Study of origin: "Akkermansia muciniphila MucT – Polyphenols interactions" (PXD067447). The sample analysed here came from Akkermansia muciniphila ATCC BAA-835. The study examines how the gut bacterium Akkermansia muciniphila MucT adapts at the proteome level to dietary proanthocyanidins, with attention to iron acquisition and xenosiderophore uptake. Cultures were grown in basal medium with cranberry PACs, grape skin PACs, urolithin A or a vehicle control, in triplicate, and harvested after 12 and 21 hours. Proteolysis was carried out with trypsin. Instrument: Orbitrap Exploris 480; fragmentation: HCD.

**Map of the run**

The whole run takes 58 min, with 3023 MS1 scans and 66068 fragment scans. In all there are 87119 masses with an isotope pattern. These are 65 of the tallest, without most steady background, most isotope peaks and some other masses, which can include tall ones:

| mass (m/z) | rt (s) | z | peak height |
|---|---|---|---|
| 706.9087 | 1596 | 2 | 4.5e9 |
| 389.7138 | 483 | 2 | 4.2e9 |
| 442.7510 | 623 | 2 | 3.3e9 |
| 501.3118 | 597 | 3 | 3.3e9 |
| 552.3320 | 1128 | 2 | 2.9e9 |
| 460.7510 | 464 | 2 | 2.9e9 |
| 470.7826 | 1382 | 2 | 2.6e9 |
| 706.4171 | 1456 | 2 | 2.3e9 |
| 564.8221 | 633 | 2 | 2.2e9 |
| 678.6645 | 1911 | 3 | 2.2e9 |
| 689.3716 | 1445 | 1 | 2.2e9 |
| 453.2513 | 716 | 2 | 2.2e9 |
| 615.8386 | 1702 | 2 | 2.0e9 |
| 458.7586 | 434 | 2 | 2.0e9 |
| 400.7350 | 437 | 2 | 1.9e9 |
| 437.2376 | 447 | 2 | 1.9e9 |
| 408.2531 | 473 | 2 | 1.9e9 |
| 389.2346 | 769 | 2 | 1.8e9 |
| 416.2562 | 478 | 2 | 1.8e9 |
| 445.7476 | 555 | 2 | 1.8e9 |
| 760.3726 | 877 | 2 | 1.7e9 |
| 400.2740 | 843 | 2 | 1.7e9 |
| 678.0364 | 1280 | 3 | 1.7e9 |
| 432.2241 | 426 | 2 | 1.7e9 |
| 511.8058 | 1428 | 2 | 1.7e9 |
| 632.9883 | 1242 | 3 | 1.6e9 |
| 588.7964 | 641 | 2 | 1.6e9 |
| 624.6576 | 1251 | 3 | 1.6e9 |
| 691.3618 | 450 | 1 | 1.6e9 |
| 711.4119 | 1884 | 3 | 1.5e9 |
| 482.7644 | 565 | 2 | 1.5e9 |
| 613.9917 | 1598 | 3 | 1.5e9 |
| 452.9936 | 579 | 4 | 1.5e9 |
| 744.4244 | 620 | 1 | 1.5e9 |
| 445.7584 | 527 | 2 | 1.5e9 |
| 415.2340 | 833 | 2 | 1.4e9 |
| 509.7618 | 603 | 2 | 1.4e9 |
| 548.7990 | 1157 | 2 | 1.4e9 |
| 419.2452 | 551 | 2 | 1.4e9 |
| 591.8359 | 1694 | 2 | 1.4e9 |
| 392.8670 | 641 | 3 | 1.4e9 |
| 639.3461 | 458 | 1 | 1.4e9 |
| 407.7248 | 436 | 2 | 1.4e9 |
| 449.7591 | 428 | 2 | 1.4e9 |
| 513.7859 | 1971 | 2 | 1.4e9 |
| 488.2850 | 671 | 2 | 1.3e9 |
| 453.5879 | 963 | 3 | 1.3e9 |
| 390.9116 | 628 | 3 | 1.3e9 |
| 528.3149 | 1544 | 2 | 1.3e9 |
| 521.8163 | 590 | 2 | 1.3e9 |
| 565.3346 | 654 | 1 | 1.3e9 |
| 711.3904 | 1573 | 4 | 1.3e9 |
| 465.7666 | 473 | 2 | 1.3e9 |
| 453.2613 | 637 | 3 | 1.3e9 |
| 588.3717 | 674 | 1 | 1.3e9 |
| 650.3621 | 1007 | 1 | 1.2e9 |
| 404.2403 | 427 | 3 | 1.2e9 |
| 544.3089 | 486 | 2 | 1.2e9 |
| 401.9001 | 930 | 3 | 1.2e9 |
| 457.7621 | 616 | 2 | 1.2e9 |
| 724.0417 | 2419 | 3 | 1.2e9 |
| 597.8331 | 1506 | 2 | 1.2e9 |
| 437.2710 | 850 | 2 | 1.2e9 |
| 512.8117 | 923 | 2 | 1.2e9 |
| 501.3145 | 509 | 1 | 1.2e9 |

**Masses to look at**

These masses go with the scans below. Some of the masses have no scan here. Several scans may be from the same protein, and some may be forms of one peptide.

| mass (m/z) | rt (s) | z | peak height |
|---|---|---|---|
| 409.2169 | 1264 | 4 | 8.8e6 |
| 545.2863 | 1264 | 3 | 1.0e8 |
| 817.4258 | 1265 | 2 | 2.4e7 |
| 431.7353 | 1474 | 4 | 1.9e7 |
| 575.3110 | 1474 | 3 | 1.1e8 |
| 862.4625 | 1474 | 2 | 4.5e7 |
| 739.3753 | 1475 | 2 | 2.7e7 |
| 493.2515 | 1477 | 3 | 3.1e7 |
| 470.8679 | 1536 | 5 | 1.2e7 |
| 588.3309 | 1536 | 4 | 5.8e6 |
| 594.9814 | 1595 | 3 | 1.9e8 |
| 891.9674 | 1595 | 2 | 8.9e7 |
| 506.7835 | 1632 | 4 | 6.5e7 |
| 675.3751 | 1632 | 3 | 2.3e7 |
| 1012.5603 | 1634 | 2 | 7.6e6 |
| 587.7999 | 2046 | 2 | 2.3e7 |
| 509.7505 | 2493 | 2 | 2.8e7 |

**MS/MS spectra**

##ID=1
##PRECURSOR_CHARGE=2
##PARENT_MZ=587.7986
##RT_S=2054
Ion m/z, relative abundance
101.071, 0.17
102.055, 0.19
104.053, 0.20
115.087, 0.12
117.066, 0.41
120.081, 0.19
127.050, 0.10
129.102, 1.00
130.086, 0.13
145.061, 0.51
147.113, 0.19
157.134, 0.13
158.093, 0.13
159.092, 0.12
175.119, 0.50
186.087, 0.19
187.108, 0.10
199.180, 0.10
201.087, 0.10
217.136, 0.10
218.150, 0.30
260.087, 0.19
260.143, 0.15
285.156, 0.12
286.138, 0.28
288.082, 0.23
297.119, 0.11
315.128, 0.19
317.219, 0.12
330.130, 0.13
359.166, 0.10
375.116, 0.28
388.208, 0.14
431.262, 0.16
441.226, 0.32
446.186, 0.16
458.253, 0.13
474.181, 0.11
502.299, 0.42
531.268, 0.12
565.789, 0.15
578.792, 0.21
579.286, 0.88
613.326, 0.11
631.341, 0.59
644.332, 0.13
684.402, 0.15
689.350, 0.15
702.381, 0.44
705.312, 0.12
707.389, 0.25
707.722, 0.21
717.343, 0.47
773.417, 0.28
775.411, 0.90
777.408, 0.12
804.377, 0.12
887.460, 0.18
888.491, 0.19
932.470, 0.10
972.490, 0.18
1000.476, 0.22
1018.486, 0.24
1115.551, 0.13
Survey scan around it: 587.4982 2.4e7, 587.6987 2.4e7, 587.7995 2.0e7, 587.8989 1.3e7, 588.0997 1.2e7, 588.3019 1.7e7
Ranked matches:
1) RSWTWPWR	firm, 98%
Annotation: 579.286 -> p-NH3++, 175.119 -> y1+, 717.343 -> b5+, 441.226 -> y3-NH3+, 1018.486 -> y7+, 1000.476 -> b7+, 578.792 -> p-H2O++, 972.490 -> a7+, 689.350 -> a5+, 644.332 -> y4+, 458.253 -> y3+, 158.093 -> y1-NH3+, 531.268 -> b4+, 159.092 -> imm W
Apparently also in the isolation window: SGDDVMKAMQDALKNKEALNAAEANVAK, 5+, precursor 587.30. Ions: 145.061 -> b2+, 147.113 -> y1+, 218.150 -> y2+, 260.087 -> b3+, 317.219 -> y3+, 375.116 -> b4+, 431.262 -> y4+, 474.181 -> b5+, 502.299 -> y5+, 631.341 -> y6+, 702.381 -> y7+, 773.417 -> y8+, 887.460 -> y9+

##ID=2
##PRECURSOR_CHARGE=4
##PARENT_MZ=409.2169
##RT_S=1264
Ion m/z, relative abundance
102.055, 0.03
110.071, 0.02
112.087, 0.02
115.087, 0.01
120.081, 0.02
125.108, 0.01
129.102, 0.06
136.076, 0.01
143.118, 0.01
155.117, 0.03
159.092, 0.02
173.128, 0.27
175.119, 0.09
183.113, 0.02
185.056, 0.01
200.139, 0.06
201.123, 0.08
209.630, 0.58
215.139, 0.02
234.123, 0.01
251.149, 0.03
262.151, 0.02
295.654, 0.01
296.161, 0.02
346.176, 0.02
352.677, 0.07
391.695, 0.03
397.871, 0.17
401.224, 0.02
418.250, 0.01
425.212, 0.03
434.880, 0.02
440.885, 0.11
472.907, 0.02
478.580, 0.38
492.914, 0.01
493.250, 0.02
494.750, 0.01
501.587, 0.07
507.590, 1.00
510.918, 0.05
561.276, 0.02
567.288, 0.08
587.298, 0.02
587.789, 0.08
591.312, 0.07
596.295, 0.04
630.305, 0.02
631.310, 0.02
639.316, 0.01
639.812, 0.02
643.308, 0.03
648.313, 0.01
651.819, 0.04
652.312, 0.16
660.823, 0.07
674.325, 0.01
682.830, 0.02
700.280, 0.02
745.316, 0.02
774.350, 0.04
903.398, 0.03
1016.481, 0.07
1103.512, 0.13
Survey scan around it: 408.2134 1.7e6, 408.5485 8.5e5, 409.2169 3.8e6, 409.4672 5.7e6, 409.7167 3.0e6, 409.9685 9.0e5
Ranked matches:
1) LSLEWRGTTGDSRR	firm, 99%
Annotation: 507.590 -> y13+++, 209.630 -> y3++, 478.580 -> y12+++, 173.128 -> a2+, 397.871 -> y10+++, 652.312 -> b12++, 440.885 -> y11+++, 175.119 -> y1+, 201.123 -> b2+, 587.789 -> y10-NH3++, 660.823 -> y11++, 651.819 -> y11-H2O++, 425.212 -> y8++, 643.308 -> b12-H2O++, 102.055 -> imm E, 159.092 -> imm W, 112.087 -> imm R-NH3, 183.113 -> b2-H2O+, 401.224 -> y3-NH3+, 587.298 -> y10-H2O++, 346.176 -> y6++, 418.250 -> y3+, 674.325 -> y6-NH3+, 494.750 -> y9-NH3++, 295.654 -> y5++

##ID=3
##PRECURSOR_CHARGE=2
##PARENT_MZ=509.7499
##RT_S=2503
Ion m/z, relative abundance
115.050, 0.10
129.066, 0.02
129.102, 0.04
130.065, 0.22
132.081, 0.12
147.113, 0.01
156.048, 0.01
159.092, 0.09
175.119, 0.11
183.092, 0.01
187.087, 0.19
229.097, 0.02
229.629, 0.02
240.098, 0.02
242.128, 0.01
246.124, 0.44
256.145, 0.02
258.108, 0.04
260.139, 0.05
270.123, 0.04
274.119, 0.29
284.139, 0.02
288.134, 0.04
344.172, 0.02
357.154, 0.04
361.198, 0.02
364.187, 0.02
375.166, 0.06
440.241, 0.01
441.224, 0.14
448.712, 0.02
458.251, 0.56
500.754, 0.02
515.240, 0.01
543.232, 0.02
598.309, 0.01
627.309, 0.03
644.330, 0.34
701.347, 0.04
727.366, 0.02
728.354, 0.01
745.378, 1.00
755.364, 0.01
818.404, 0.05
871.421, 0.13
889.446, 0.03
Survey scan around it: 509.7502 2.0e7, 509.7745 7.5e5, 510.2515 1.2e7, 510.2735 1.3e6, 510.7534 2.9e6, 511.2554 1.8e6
Compared with scan 1, this peptide measures about 156.10 Da lighter. Recurring here: that scan's y1+, y3+ and y4+. Shifted by that mass: that scan's b4+ to 375.166 (b3+ here).
Ranked matches:
1) SWTWPWR	firm, 99%
Annotation: 745.378 -> y5+, 458.251 -> y3+, 246.124 -> a2+, 644.330 -> y4+, 274.119 -> b2+, 441.224 -> y3-NH3+, 175.119 -> y1+, 159.092 -> imm W, 375.166 -> b3+, 260.139 -> internal-WT-CO, 270.123 -> internal-WT-H2O, 357.154 -> b3-H2O+, 288.134 -> internal-WT, 627.309 -> y4-NH3+, 284.139 -> internal-WP, 727.366 -> y5-H2O+, 543.232 -> b4-H2O+, 361.198 -> y2+, 364.187 -> y5-H2O++, 344.172 -> y2-NH3+, 256.145 -> internal-WP-CO, 728.354 -> y5-NH3+, 440.241 -> y3-H2O+

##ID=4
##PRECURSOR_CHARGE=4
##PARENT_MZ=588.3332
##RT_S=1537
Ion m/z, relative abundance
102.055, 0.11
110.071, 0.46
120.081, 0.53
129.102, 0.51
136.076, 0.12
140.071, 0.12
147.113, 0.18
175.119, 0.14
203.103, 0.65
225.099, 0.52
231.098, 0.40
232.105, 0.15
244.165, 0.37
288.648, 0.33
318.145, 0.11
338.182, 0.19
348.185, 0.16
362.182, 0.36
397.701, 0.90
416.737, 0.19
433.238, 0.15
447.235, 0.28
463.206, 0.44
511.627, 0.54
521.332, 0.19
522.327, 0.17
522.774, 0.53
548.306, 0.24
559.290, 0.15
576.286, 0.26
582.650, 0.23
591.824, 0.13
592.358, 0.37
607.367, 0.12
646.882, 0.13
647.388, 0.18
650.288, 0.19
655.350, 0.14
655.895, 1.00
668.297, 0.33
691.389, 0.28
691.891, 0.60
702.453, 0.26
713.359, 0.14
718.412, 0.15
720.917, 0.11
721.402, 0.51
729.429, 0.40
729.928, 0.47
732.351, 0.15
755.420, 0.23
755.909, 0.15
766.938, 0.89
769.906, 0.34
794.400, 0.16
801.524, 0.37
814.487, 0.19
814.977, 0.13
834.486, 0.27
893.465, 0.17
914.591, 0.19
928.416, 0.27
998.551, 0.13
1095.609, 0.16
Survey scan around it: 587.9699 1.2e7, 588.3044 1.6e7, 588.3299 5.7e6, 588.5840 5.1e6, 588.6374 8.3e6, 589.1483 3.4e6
Ranked matches:
1) HTSHLFAVFPGNQISKLKTPK	firm, 99%
Annotation: 655.895 -> y12++, 397.701 -> b7++, 120.081 -> imm F, 129.102 -> y1-H2O+, 729.928 -> y13++ isotope, 110.071 -> imm H, 463.206 -> b4+, 729.429 -> y13++, 801.524 -> y7+, 244.165 -> y2+, 362.182 -> b6++, 288.648 -> b5++, 447.235 -> b8++, 576.286 -> b5+, 914.591 -> y8+, 814.487 -> y15++, 147.113 -> y1+, 647.388 -> y12-NH3++, 893.465 -> b8+, 794.400 -> b7+, 232.105 -> b4++, 646.882 -> y12-H2O++, 607.367 -> y11++, 720.917 -> y13-NH3++
Apparently also in the isolation window: SHLENSPYLEAFKAR, 3+, precursor 587.97. Ions: 175.119 -> y1+, 225.099 -> b2+, 338.182 -> b3+, 592.358 -> y5+, 668.297 -> b6+, 721.402 -> y6+, 834.486 -> y7+, 928.416 -> b8+

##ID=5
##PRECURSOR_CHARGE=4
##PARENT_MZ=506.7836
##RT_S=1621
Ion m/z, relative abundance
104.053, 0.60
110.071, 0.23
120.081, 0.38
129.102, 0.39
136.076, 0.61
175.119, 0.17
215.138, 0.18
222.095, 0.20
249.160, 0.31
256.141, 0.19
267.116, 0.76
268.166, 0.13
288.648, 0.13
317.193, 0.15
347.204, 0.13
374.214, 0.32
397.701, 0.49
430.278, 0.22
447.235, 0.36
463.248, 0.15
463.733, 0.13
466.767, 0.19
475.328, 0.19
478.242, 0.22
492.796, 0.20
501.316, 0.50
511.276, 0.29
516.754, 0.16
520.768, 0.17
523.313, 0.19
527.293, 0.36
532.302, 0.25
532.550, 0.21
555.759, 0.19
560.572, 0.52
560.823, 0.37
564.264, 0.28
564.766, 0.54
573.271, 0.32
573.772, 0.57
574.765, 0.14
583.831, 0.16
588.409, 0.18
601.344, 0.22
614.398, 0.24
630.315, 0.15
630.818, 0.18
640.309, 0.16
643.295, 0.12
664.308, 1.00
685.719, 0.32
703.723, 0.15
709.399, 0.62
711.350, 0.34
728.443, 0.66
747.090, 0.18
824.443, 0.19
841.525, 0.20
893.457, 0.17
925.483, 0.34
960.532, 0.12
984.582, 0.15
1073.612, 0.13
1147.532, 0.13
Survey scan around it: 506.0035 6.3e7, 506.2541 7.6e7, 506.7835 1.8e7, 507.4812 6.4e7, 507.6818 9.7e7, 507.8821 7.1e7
Compared with scan 4, the neutral mass is about 326.20 Da lighter. The peaks in common include scan 4's b5++, b7++, b8+ and b8++. Moved by the same mass, divided by the ion's charge: scan 4's y7+ to 475.328 (y4+ here), y12++ to 492.796 (y9++ here).
Ranked matches:
1) HTSHLFAVFPGNQISKLK	good, 90%
Annotation: 397.701 -> b7++, 129.102 -> y1-H2O+, 120.081 -> imm F, 447.235 -> b8++, 110.071 -> imm H, 492.796 -> y9++, 475.328 -> y4+, 588.409 -> y5+, 893.457 -> b8+, 520.768 -> b9++, 984.582 -> y9+, 288.648 -> b5++
Apparently also in the isolation window: ATINLALAAR, 2+, precursor 507.31. Ions: 175.119 -> y1+, 317.193 -> y3+, 430.278 -> y4+, 501.316 -> y5+, 614.398 -> y6+, 728.443 -> y7+, 841.525 -> y8+

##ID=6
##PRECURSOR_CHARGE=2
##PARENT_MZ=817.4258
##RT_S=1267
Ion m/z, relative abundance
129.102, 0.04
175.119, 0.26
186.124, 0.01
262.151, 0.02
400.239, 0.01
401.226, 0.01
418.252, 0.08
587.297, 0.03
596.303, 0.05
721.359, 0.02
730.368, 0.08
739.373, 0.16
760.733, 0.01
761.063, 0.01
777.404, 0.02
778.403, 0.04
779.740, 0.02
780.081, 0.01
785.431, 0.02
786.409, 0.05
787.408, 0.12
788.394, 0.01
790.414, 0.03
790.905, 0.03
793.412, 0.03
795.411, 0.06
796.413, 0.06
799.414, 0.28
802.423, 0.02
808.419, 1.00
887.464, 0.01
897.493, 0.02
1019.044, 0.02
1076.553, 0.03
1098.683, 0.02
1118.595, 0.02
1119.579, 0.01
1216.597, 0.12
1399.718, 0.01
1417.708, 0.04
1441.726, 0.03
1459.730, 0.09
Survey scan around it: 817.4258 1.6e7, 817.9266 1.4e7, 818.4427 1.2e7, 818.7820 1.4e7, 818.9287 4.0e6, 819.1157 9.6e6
Ranked matches:
1) LSLEWRGTTGDSRR	good, 90%
Annotation: 808.419 -> p-H2O++, 175.119 -> y1+, 1216.597 -> b11+, 1459.730 -> b13+, 418.252 -> y3+, 730.368 -> b13++, 596.303 -> y10++, 1441.726 -> b13-H2O+, 587.297 -> y10-H2O++, 721.359 -> b13-H2O++, 785.431 -> b6+, 400.239 -> y3-H2O+, 401.226 -> y3-NH3+

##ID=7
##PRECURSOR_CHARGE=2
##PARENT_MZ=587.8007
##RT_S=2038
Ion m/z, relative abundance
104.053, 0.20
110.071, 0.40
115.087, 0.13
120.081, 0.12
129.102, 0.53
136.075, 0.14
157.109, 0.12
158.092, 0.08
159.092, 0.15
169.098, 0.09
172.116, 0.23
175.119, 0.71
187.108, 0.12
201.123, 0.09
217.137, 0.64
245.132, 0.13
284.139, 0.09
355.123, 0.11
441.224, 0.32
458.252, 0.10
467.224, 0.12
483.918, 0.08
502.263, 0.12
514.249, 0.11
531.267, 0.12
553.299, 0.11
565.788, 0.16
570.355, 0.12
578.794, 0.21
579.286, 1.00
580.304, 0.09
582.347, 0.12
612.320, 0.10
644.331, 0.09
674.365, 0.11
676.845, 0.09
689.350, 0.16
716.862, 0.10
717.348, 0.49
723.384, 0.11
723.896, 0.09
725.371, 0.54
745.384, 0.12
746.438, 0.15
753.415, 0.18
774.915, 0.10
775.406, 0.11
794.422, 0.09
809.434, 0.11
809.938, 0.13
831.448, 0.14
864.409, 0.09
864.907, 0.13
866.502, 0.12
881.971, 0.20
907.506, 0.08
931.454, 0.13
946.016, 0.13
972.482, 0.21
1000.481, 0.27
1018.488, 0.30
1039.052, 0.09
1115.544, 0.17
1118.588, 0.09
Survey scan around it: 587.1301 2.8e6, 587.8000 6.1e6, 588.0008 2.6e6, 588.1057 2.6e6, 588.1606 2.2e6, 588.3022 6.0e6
The same precursor as scan 1 and at about the same time. Shared peaks include that scan's b4+, b5+, b7+, y1+, y3+, y4+ and y7+.
Ranked matches:
1) RSWTWPWR	firm, 99%
Annotation: 579.286 -> p-NH3++, 175.119 -> y1+, 717.348 -> b5+, 441.224 -> y3-NH3+, 1018.488 -> y7+, 1000.481 -> b7+, 972.482 -> a7+, 578.794 -> p-H2O++, 689.350 -> a5+, 159.092 -> imm W, 931.454 -> y6+, 157.109 -> y1-H2O+, 531.267 -> b4+, 745.384 -> y5+, 458.252 -> y3+, 644.331 -> y4+, 158.092 -> y1-NH3+

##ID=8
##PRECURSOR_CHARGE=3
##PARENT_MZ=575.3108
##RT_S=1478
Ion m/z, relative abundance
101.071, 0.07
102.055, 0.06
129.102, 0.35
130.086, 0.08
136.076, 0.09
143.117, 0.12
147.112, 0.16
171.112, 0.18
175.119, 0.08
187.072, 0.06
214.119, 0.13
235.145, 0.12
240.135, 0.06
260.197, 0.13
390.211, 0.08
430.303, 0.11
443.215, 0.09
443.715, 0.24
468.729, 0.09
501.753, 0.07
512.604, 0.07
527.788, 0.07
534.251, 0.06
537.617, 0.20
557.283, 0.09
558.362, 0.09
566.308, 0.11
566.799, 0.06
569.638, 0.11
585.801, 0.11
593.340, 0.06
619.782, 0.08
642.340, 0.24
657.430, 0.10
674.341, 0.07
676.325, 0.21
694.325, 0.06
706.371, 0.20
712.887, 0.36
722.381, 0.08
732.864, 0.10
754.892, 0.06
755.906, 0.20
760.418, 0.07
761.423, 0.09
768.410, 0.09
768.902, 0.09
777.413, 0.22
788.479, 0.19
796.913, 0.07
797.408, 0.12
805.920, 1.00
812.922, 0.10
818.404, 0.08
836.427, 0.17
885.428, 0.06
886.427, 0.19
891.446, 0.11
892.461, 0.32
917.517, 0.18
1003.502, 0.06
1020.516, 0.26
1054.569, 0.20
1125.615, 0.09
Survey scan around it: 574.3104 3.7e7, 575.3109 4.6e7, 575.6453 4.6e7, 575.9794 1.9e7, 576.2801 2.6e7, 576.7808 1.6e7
Ranked matches:
1) LGEGNKAHEMVQGLLK	firm, 99%
Annotation: 805.920 -> y15++, 712.887 -> y13++, 129.102 -> y1-H2O+, 777.413 -> y14++, 676.325 -> b13++, 1054.569 -> y9+, 537.617 -> y15+++, 788.479 -> y7+, 917.517 -> y8+, 171.112 -> b2+, 147.112 -> y1+, 260.197 -> y2+, 797.408 -> y15-NH3++, 143.117 -> a2+, 430.303 -> y4+, 569.638 -> p-NH3+++, 732.864 -> b14++, 657.430 -> y6+, 558.362 -> y5+, 768.902 -> y14-NH3++, 1125.615 -> y10+, 768.410 -> y14-H2O++, 468.729 -> b9++, 130.086 -> y1-NH3+, 527.788 -> y9++, 796.913 -> y15-H2O++, 101.071 -> imm Q, 102.055 -> imm E, 534.251 -> b10++, 187.072 -> internal-GE

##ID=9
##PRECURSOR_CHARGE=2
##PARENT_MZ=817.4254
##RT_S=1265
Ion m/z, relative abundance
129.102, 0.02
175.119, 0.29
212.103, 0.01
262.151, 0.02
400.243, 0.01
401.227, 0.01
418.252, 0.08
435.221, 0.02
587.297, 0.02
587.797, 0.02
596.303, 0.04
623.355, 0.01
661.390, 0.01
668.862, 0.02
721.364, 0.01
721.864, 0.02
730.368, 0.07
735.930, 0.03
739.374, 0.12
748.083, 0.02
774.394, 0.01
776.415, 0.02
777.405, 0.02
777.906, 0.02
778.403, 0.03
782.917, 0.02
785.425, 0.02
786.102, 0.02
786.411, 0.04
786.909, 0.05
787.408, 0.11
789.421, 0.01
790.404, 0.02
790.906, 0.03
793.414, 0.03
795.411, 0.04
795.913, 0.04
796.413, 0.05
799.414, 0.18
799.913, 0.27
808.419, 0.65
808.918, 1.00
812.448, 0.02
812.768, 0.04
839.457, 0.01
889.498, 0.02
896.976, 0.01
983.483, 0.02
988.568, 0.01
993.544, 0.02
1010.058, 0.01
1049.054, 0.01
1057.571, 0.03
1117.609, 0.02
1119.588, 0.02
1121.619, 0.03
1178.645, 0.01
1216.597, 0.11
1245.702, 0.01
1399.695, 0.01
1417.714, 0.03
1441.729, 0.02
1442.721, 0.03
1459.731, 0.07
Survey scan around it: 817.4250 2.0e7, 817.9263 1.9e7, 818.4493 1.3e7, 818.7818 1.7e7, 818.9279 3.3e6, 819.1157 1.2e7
The same precursor as scan 6 and at about the same time. Recurring here: scan 6's b6+, b11+, b13+, b13++, y1+, y3+ and y10++.
Ranked matches:
1) LSLEWRGTTGDSRR	good, 90%
Annotation: 808.918 -> p-NH3++, 808.419 -> p-H2O++, 175.119 -> y1+, 1216.597 -> b11+, 418.252 -> y3+, 1459.731 -> b13+, 730.368 -> b13++, 596.303 -> y10++, 1442.721 -> b13-H2O+ isotope, 1441.729 -> b13-H2O+, 587.797 -> y10-H2O++ isotope, 587.297 -> y10-H2O++, 785.425 -> b6+, 721.864 -> b13-H2O++ isotope, 721.364 -> b13-H2O++, 400.243 -> y3-H2O+, 401.227 -> y3-NH3+

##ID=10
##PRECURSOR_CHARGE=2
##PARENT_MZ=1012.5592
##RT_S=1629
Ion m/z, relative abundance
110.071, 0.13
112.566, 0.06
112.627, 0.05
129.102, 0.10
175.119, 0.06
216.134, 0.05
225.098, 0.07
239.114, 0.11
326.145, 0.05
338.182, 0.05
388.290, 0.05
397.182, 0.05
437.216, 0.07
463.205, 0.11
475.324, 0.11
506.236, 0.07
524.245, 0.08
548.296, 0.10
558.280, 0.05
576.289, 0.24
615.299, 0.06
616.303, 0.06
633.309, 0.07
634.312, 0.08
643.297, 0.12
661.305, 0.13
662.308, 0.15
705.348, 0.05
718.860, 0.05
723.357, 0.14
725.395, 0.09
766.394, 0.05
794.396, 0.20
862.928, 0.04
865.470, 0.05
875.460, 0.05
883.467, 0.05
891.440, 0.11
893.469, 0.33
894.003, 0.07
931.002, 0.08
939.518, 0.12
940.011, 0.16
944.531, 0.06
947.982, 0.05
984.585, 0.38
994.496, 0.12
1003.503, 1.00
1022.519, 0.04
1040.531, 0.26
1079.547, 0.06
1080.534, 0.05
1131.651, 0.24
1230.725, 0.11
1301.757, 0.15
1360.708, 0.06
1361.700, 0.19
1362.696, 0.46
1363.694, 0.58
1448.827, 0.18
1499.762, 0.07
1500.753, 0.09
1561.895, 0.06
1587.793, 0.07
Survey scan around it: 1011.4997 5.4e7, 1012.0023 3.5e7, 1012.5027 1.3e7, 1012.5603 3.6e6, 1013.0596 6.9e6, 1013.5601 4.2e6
Same neutral mass as scan 5, at another charge and at about the same time. Shared peaks include scan 5's b8+, y4+ and y9+.
Ranked matches:
1) HTSHLFAVFPGNQISKLK	firm, 99%
Annotation: 984.585 -> y9+, 893.469 -> b8+, 1040.531 -> b9+, 1131.651 -> y10+, 576.289 -> b5+, 794.396 -> b7+, 1448.827 -> y13+, 1301.757 -> y12+, 723.357 -> b6+, 110.071 -> imm H, 239.114 -> b2+, 475.324 -> y4+, 1230.725 -> y11+, 463.205 -> b4+, 548.296 -> a5+, 129.102 -> y1-H2O+, 225.098 -> internal-SH, 705.348 -> b6-H2O+, 766.394 -> b14-H2O++, 865.470 -> a8+, 326.145 -> b3+, 338.182 -> internal-SHL, 875.460 -> b8-H2O+, 388.290 -> y3+, 718.860 -> b13++, 216.134 -> internal-SK, 397.182 -> internal-PGNQ, 558.280 -> b5-H2O+, 1022.519 -> b9-H2O+

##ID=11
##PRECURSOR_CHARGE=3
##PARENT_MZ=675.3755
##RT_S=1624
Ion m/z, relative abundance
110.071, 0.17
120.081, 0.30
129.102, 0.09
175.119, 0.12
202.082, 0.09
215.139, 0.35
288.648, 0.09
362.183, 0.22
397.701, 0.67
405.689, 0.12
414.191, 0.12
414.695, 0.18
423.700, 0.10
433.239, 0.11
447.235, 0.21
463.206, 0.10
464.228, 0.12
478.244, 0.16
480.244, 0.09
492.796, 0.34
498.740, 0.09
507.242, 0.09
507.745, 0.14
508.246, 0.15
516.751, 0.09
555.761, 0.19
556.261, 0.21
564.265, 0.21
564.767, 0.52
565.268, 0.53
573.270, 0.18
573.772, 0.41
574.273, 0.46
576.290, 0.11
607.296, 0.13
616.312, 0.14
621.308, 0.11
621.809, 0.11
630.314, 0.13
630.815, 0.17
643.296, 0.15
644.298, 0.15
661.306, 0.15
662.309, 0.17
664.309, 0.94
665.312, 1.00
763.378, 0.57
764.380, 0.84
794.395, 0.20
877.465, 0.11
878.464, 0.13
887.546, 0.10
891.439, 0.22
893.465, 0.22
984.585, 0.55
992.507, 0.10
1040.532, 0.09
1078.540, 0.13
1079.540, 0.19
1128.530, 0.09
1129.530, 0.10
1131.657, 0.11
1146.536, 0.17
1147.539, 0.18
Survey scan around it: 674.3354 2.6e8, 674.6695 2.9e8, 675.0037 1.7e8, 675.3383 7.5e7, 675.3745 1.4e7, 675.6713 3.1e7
The same neutral mass as scan 5, at another charge and at about the same time. The peaks in common include scan 5's b5++, b7++, b8+, b8++, y9+ and y9++.
Ranked matches:
1) HTSHLFAVFPGNQISKLK	good, 90%
Annotation: 397.701 -> b7++, 984.585 -> y9+, 492.796 -> y9++, 120.081 -> imm F, 362.183 -> b6++, 893.465 -> b8+, 447.235 -> b8++, 794.395 -> b7+, 110.071 -> imm H, 1131.657 -> y10+, 576.290 -> b5+, 463.206 -> b4+, 288.648 -> b5++, 129.102 -> y1-H2O+, 1040.532 -> b9+
Apparently also in the isolation window: EIGHSHPSVSNIVGEMTAR, 3+, precursor 674.34. Ions: 175.119 -> y1+, 478.244 -> y4+, 661.306 -> b6+, 664.309 -> y6+, 763.378 -> y7+

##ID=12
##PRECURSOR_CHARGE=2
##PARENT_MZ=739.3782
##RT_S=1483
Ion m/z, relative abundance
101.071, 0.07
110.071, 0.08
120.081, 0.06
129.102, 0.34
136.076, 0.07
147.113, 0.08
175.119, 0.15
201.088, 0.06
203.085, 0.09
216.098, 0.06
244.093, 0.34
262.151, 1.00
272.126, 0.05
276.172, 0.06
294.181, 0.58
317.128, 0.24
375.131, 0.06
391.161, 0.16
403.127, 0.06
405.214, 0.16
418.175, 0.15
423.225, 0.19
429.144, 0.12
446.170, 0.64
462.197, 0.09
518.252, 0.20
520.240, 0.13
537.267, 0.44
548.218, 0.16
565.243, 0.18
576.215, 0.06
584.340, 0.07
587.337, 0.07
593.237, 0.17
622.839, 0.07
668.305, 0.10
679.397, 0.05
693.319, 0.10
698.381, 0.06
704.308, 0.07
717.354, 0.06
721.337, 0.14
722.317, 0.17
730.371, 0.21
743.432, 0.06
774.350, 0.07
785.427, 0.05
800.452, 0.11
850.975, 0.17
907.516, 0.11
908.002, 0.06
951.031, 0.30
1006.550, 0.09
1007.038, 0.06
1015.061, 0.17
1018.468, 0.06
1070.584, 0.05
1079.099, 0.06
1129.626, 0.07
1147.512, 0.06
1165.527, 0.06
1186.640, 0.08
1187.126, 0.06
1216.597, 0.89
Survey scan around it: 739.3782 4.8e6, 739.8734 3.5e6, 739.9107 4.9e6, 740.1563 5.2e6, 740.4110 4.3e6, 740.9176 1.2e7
Relative to scan 9, this peptide measures about 156.09 Da lighter. The peaks in common include scan 9's b6+, b11+ and y1+. Moved by the same mass, divided by the ion's charge: scan 9's y3+ to 262.151 (y2+ here), y10++ to 518.252 (y9++ here).
Ranked matches:
1) LSLEWRGTTGDSR	good, 90%
Annotation: 262.151 -> y2+, 1216.597 -> b11+, 730.371 -> p-H2O++, 518.252 -> y9++, 175.119 -> y1+, 693.319 -> y7+, 1018.468 -> y9-NH3+, 1147.512 -> y10-NH3+, 785.427 -> b6+

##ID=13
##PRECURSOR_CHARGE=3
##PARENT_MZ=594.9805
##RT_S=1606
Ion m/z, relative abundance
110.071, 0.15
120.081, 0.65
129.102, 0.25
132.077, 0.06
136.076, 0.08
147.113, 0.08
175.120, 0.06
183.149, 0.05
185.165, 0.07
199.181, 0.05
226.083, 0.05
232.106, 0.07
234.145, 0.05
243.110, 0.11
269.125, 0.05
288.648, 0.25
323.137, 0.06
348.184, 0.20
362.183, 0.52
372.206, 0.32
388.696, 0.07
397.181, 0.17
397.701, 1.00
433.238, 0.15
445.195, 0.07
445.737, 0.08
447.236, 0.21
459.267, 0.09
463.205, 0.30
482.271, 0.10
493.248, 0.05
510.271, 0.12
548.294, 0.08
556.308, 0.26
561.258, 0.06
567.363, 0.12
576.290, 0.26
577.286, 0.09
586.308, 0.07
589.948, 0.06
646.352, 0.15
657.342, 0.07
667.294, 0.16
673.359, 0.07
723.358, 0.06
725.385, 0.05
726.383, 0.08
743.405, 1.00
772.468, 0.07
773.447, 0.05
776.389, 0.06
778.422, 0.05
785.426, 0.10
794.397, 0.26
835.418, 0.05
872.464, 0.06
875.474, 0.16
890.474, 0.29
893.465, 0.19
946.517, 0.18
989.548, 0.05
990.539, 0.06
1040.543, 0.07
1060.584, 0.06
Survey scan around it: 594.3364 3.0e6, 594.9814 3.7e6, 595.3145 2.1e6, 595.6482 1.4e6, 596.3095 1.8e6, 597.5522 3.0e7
Relative to scan 10, the neutral mass is about 241.18 Da lighter. Recurring here: that scan's b4+, b5+, b6+, b7+ and b8+. Shifted by that mass: that scan's y4+ to 234.145 (y2+ here), y9+ to 743.405 (y7+ here), y10+ to 890.474 (y8+ here), y11+ to 989.548 (y9+ here), y12+ to 1060.584 (y10+ here).
Ranked matches:
1) HTSHLFAVFPGNQISK	firm, 99%
Annotation: 397.701 -> b7++, 743.405 -> y7+, 120.081 -> imm F, 362.183 -> b6++, 372.206 -> y7++, 463.205 -> b4+, 890.474 -> y8+, 794.397 -> b7+, 576.290 -> b5+, 129.102 -> y1-H2O+, 288.648 -> b5++, 447.236 -> b8++, 893.465 -> b8+, 397.181 -> internal-PGNQ, 646.352 -> y6+, 110.071 -> imm H, 510.271 -> internal-PGNQI, 243.110 -> internal-NQ, 147.113 -> y1+, 548.294 -> a5+, 445.737 -> y8++, 726.383 -> y7-NH3+, 445.195 -> b4-H2O+, 232.106 -> b4++, 388.696 -> b7-H2O++, 776.389 -> b7-H2O+, 872.464 -> y8-H2O+, 723.358 -> b6+, 1060.584 -> y10+, 234.145 -> y2+, 269.125 -> internal-PGN, 989.548 -> y9+

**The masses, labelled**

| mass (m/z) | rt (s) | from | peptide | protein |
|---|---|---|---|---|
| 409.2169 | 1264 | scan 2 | LSLEWRGTTGDSRR | Glycosyl hydrolase (B2UR61) |
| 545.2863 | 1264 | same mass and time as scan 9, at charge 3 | LSLEWRGTTGDSRR | Glycosyl hydrolase (B2UR61) |
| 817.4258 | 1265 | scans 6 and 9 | LSLEWRGTTGDSRR | Glycosyl hydrolase (B2UR61) |
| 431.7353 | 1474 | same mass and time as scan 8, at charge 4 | LGEGNKAHEMVQGLLK | Glycosyl hydrolase (B2UR61) |
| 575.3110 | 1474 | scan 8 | LGEGNKAHEMVQGLLK | Glycosyl hydrolase (B2UR61) |
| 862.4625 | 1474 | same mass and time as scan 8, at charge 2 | LGEGNKAHEMVQGLLK | Glycosyl hydrolase (B2UR61) |
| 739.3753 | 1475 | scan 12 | LSLEWRGTTGDSR | Glycosyl hydrolase (B2UR61) |
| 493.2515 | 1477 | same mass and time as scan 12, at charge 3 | LSLEWRGTTGDSR | Glycosyl hydrolase (B2UR61) |
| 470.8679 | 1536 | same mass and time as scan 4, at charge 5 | HTSHLFAVFPGNQISKLKTPK | Glycosyl hydrolase (B2UR61) |
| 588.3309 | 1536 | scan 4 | HTSHLFAVFPGNQISKLKTPK | Glycosyl hydrolase (B2UR61) |
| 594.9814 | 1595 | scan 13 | HTSHLFAVFPGNQISK | Glycosyl hydrolase (B2UR61) |
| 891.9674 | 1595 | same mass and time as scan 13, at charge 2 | HTSHLFAVFPGNQISK | Glycosyl hydrolase (B2UR61) |
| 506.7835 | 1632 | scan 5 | HTSHLFAVFPGNQISKLK | Glycosyl hydrolase (B2UR61) |
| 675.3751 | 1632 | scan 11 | HTSHLFAVFPGNQISKLK | Glycosyl hydrolase (B2UR61) |
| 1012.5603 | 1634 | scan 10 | HTSHLFAVFPGNQISKLK | Glycosyl hydrolase (B2UR61) |
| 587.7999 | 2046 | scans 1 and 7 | RSWTWPWR | Glycosyl hydrolase (B2UR61) |
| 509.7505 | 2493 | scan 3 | SWTWPWR | Glycosyl hydrolase (B2UR61) |

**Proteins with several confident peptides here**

- Scans 1, 2, 3, 4, 5, 6, 7, 8, 9, 10, 11, 12 and 13: 8 peptides of Glycosyl hydrolase (Amuc_1120, B2UR61). These scans cover residues 613-633, 640-660 and 667-682 of its 796 residues.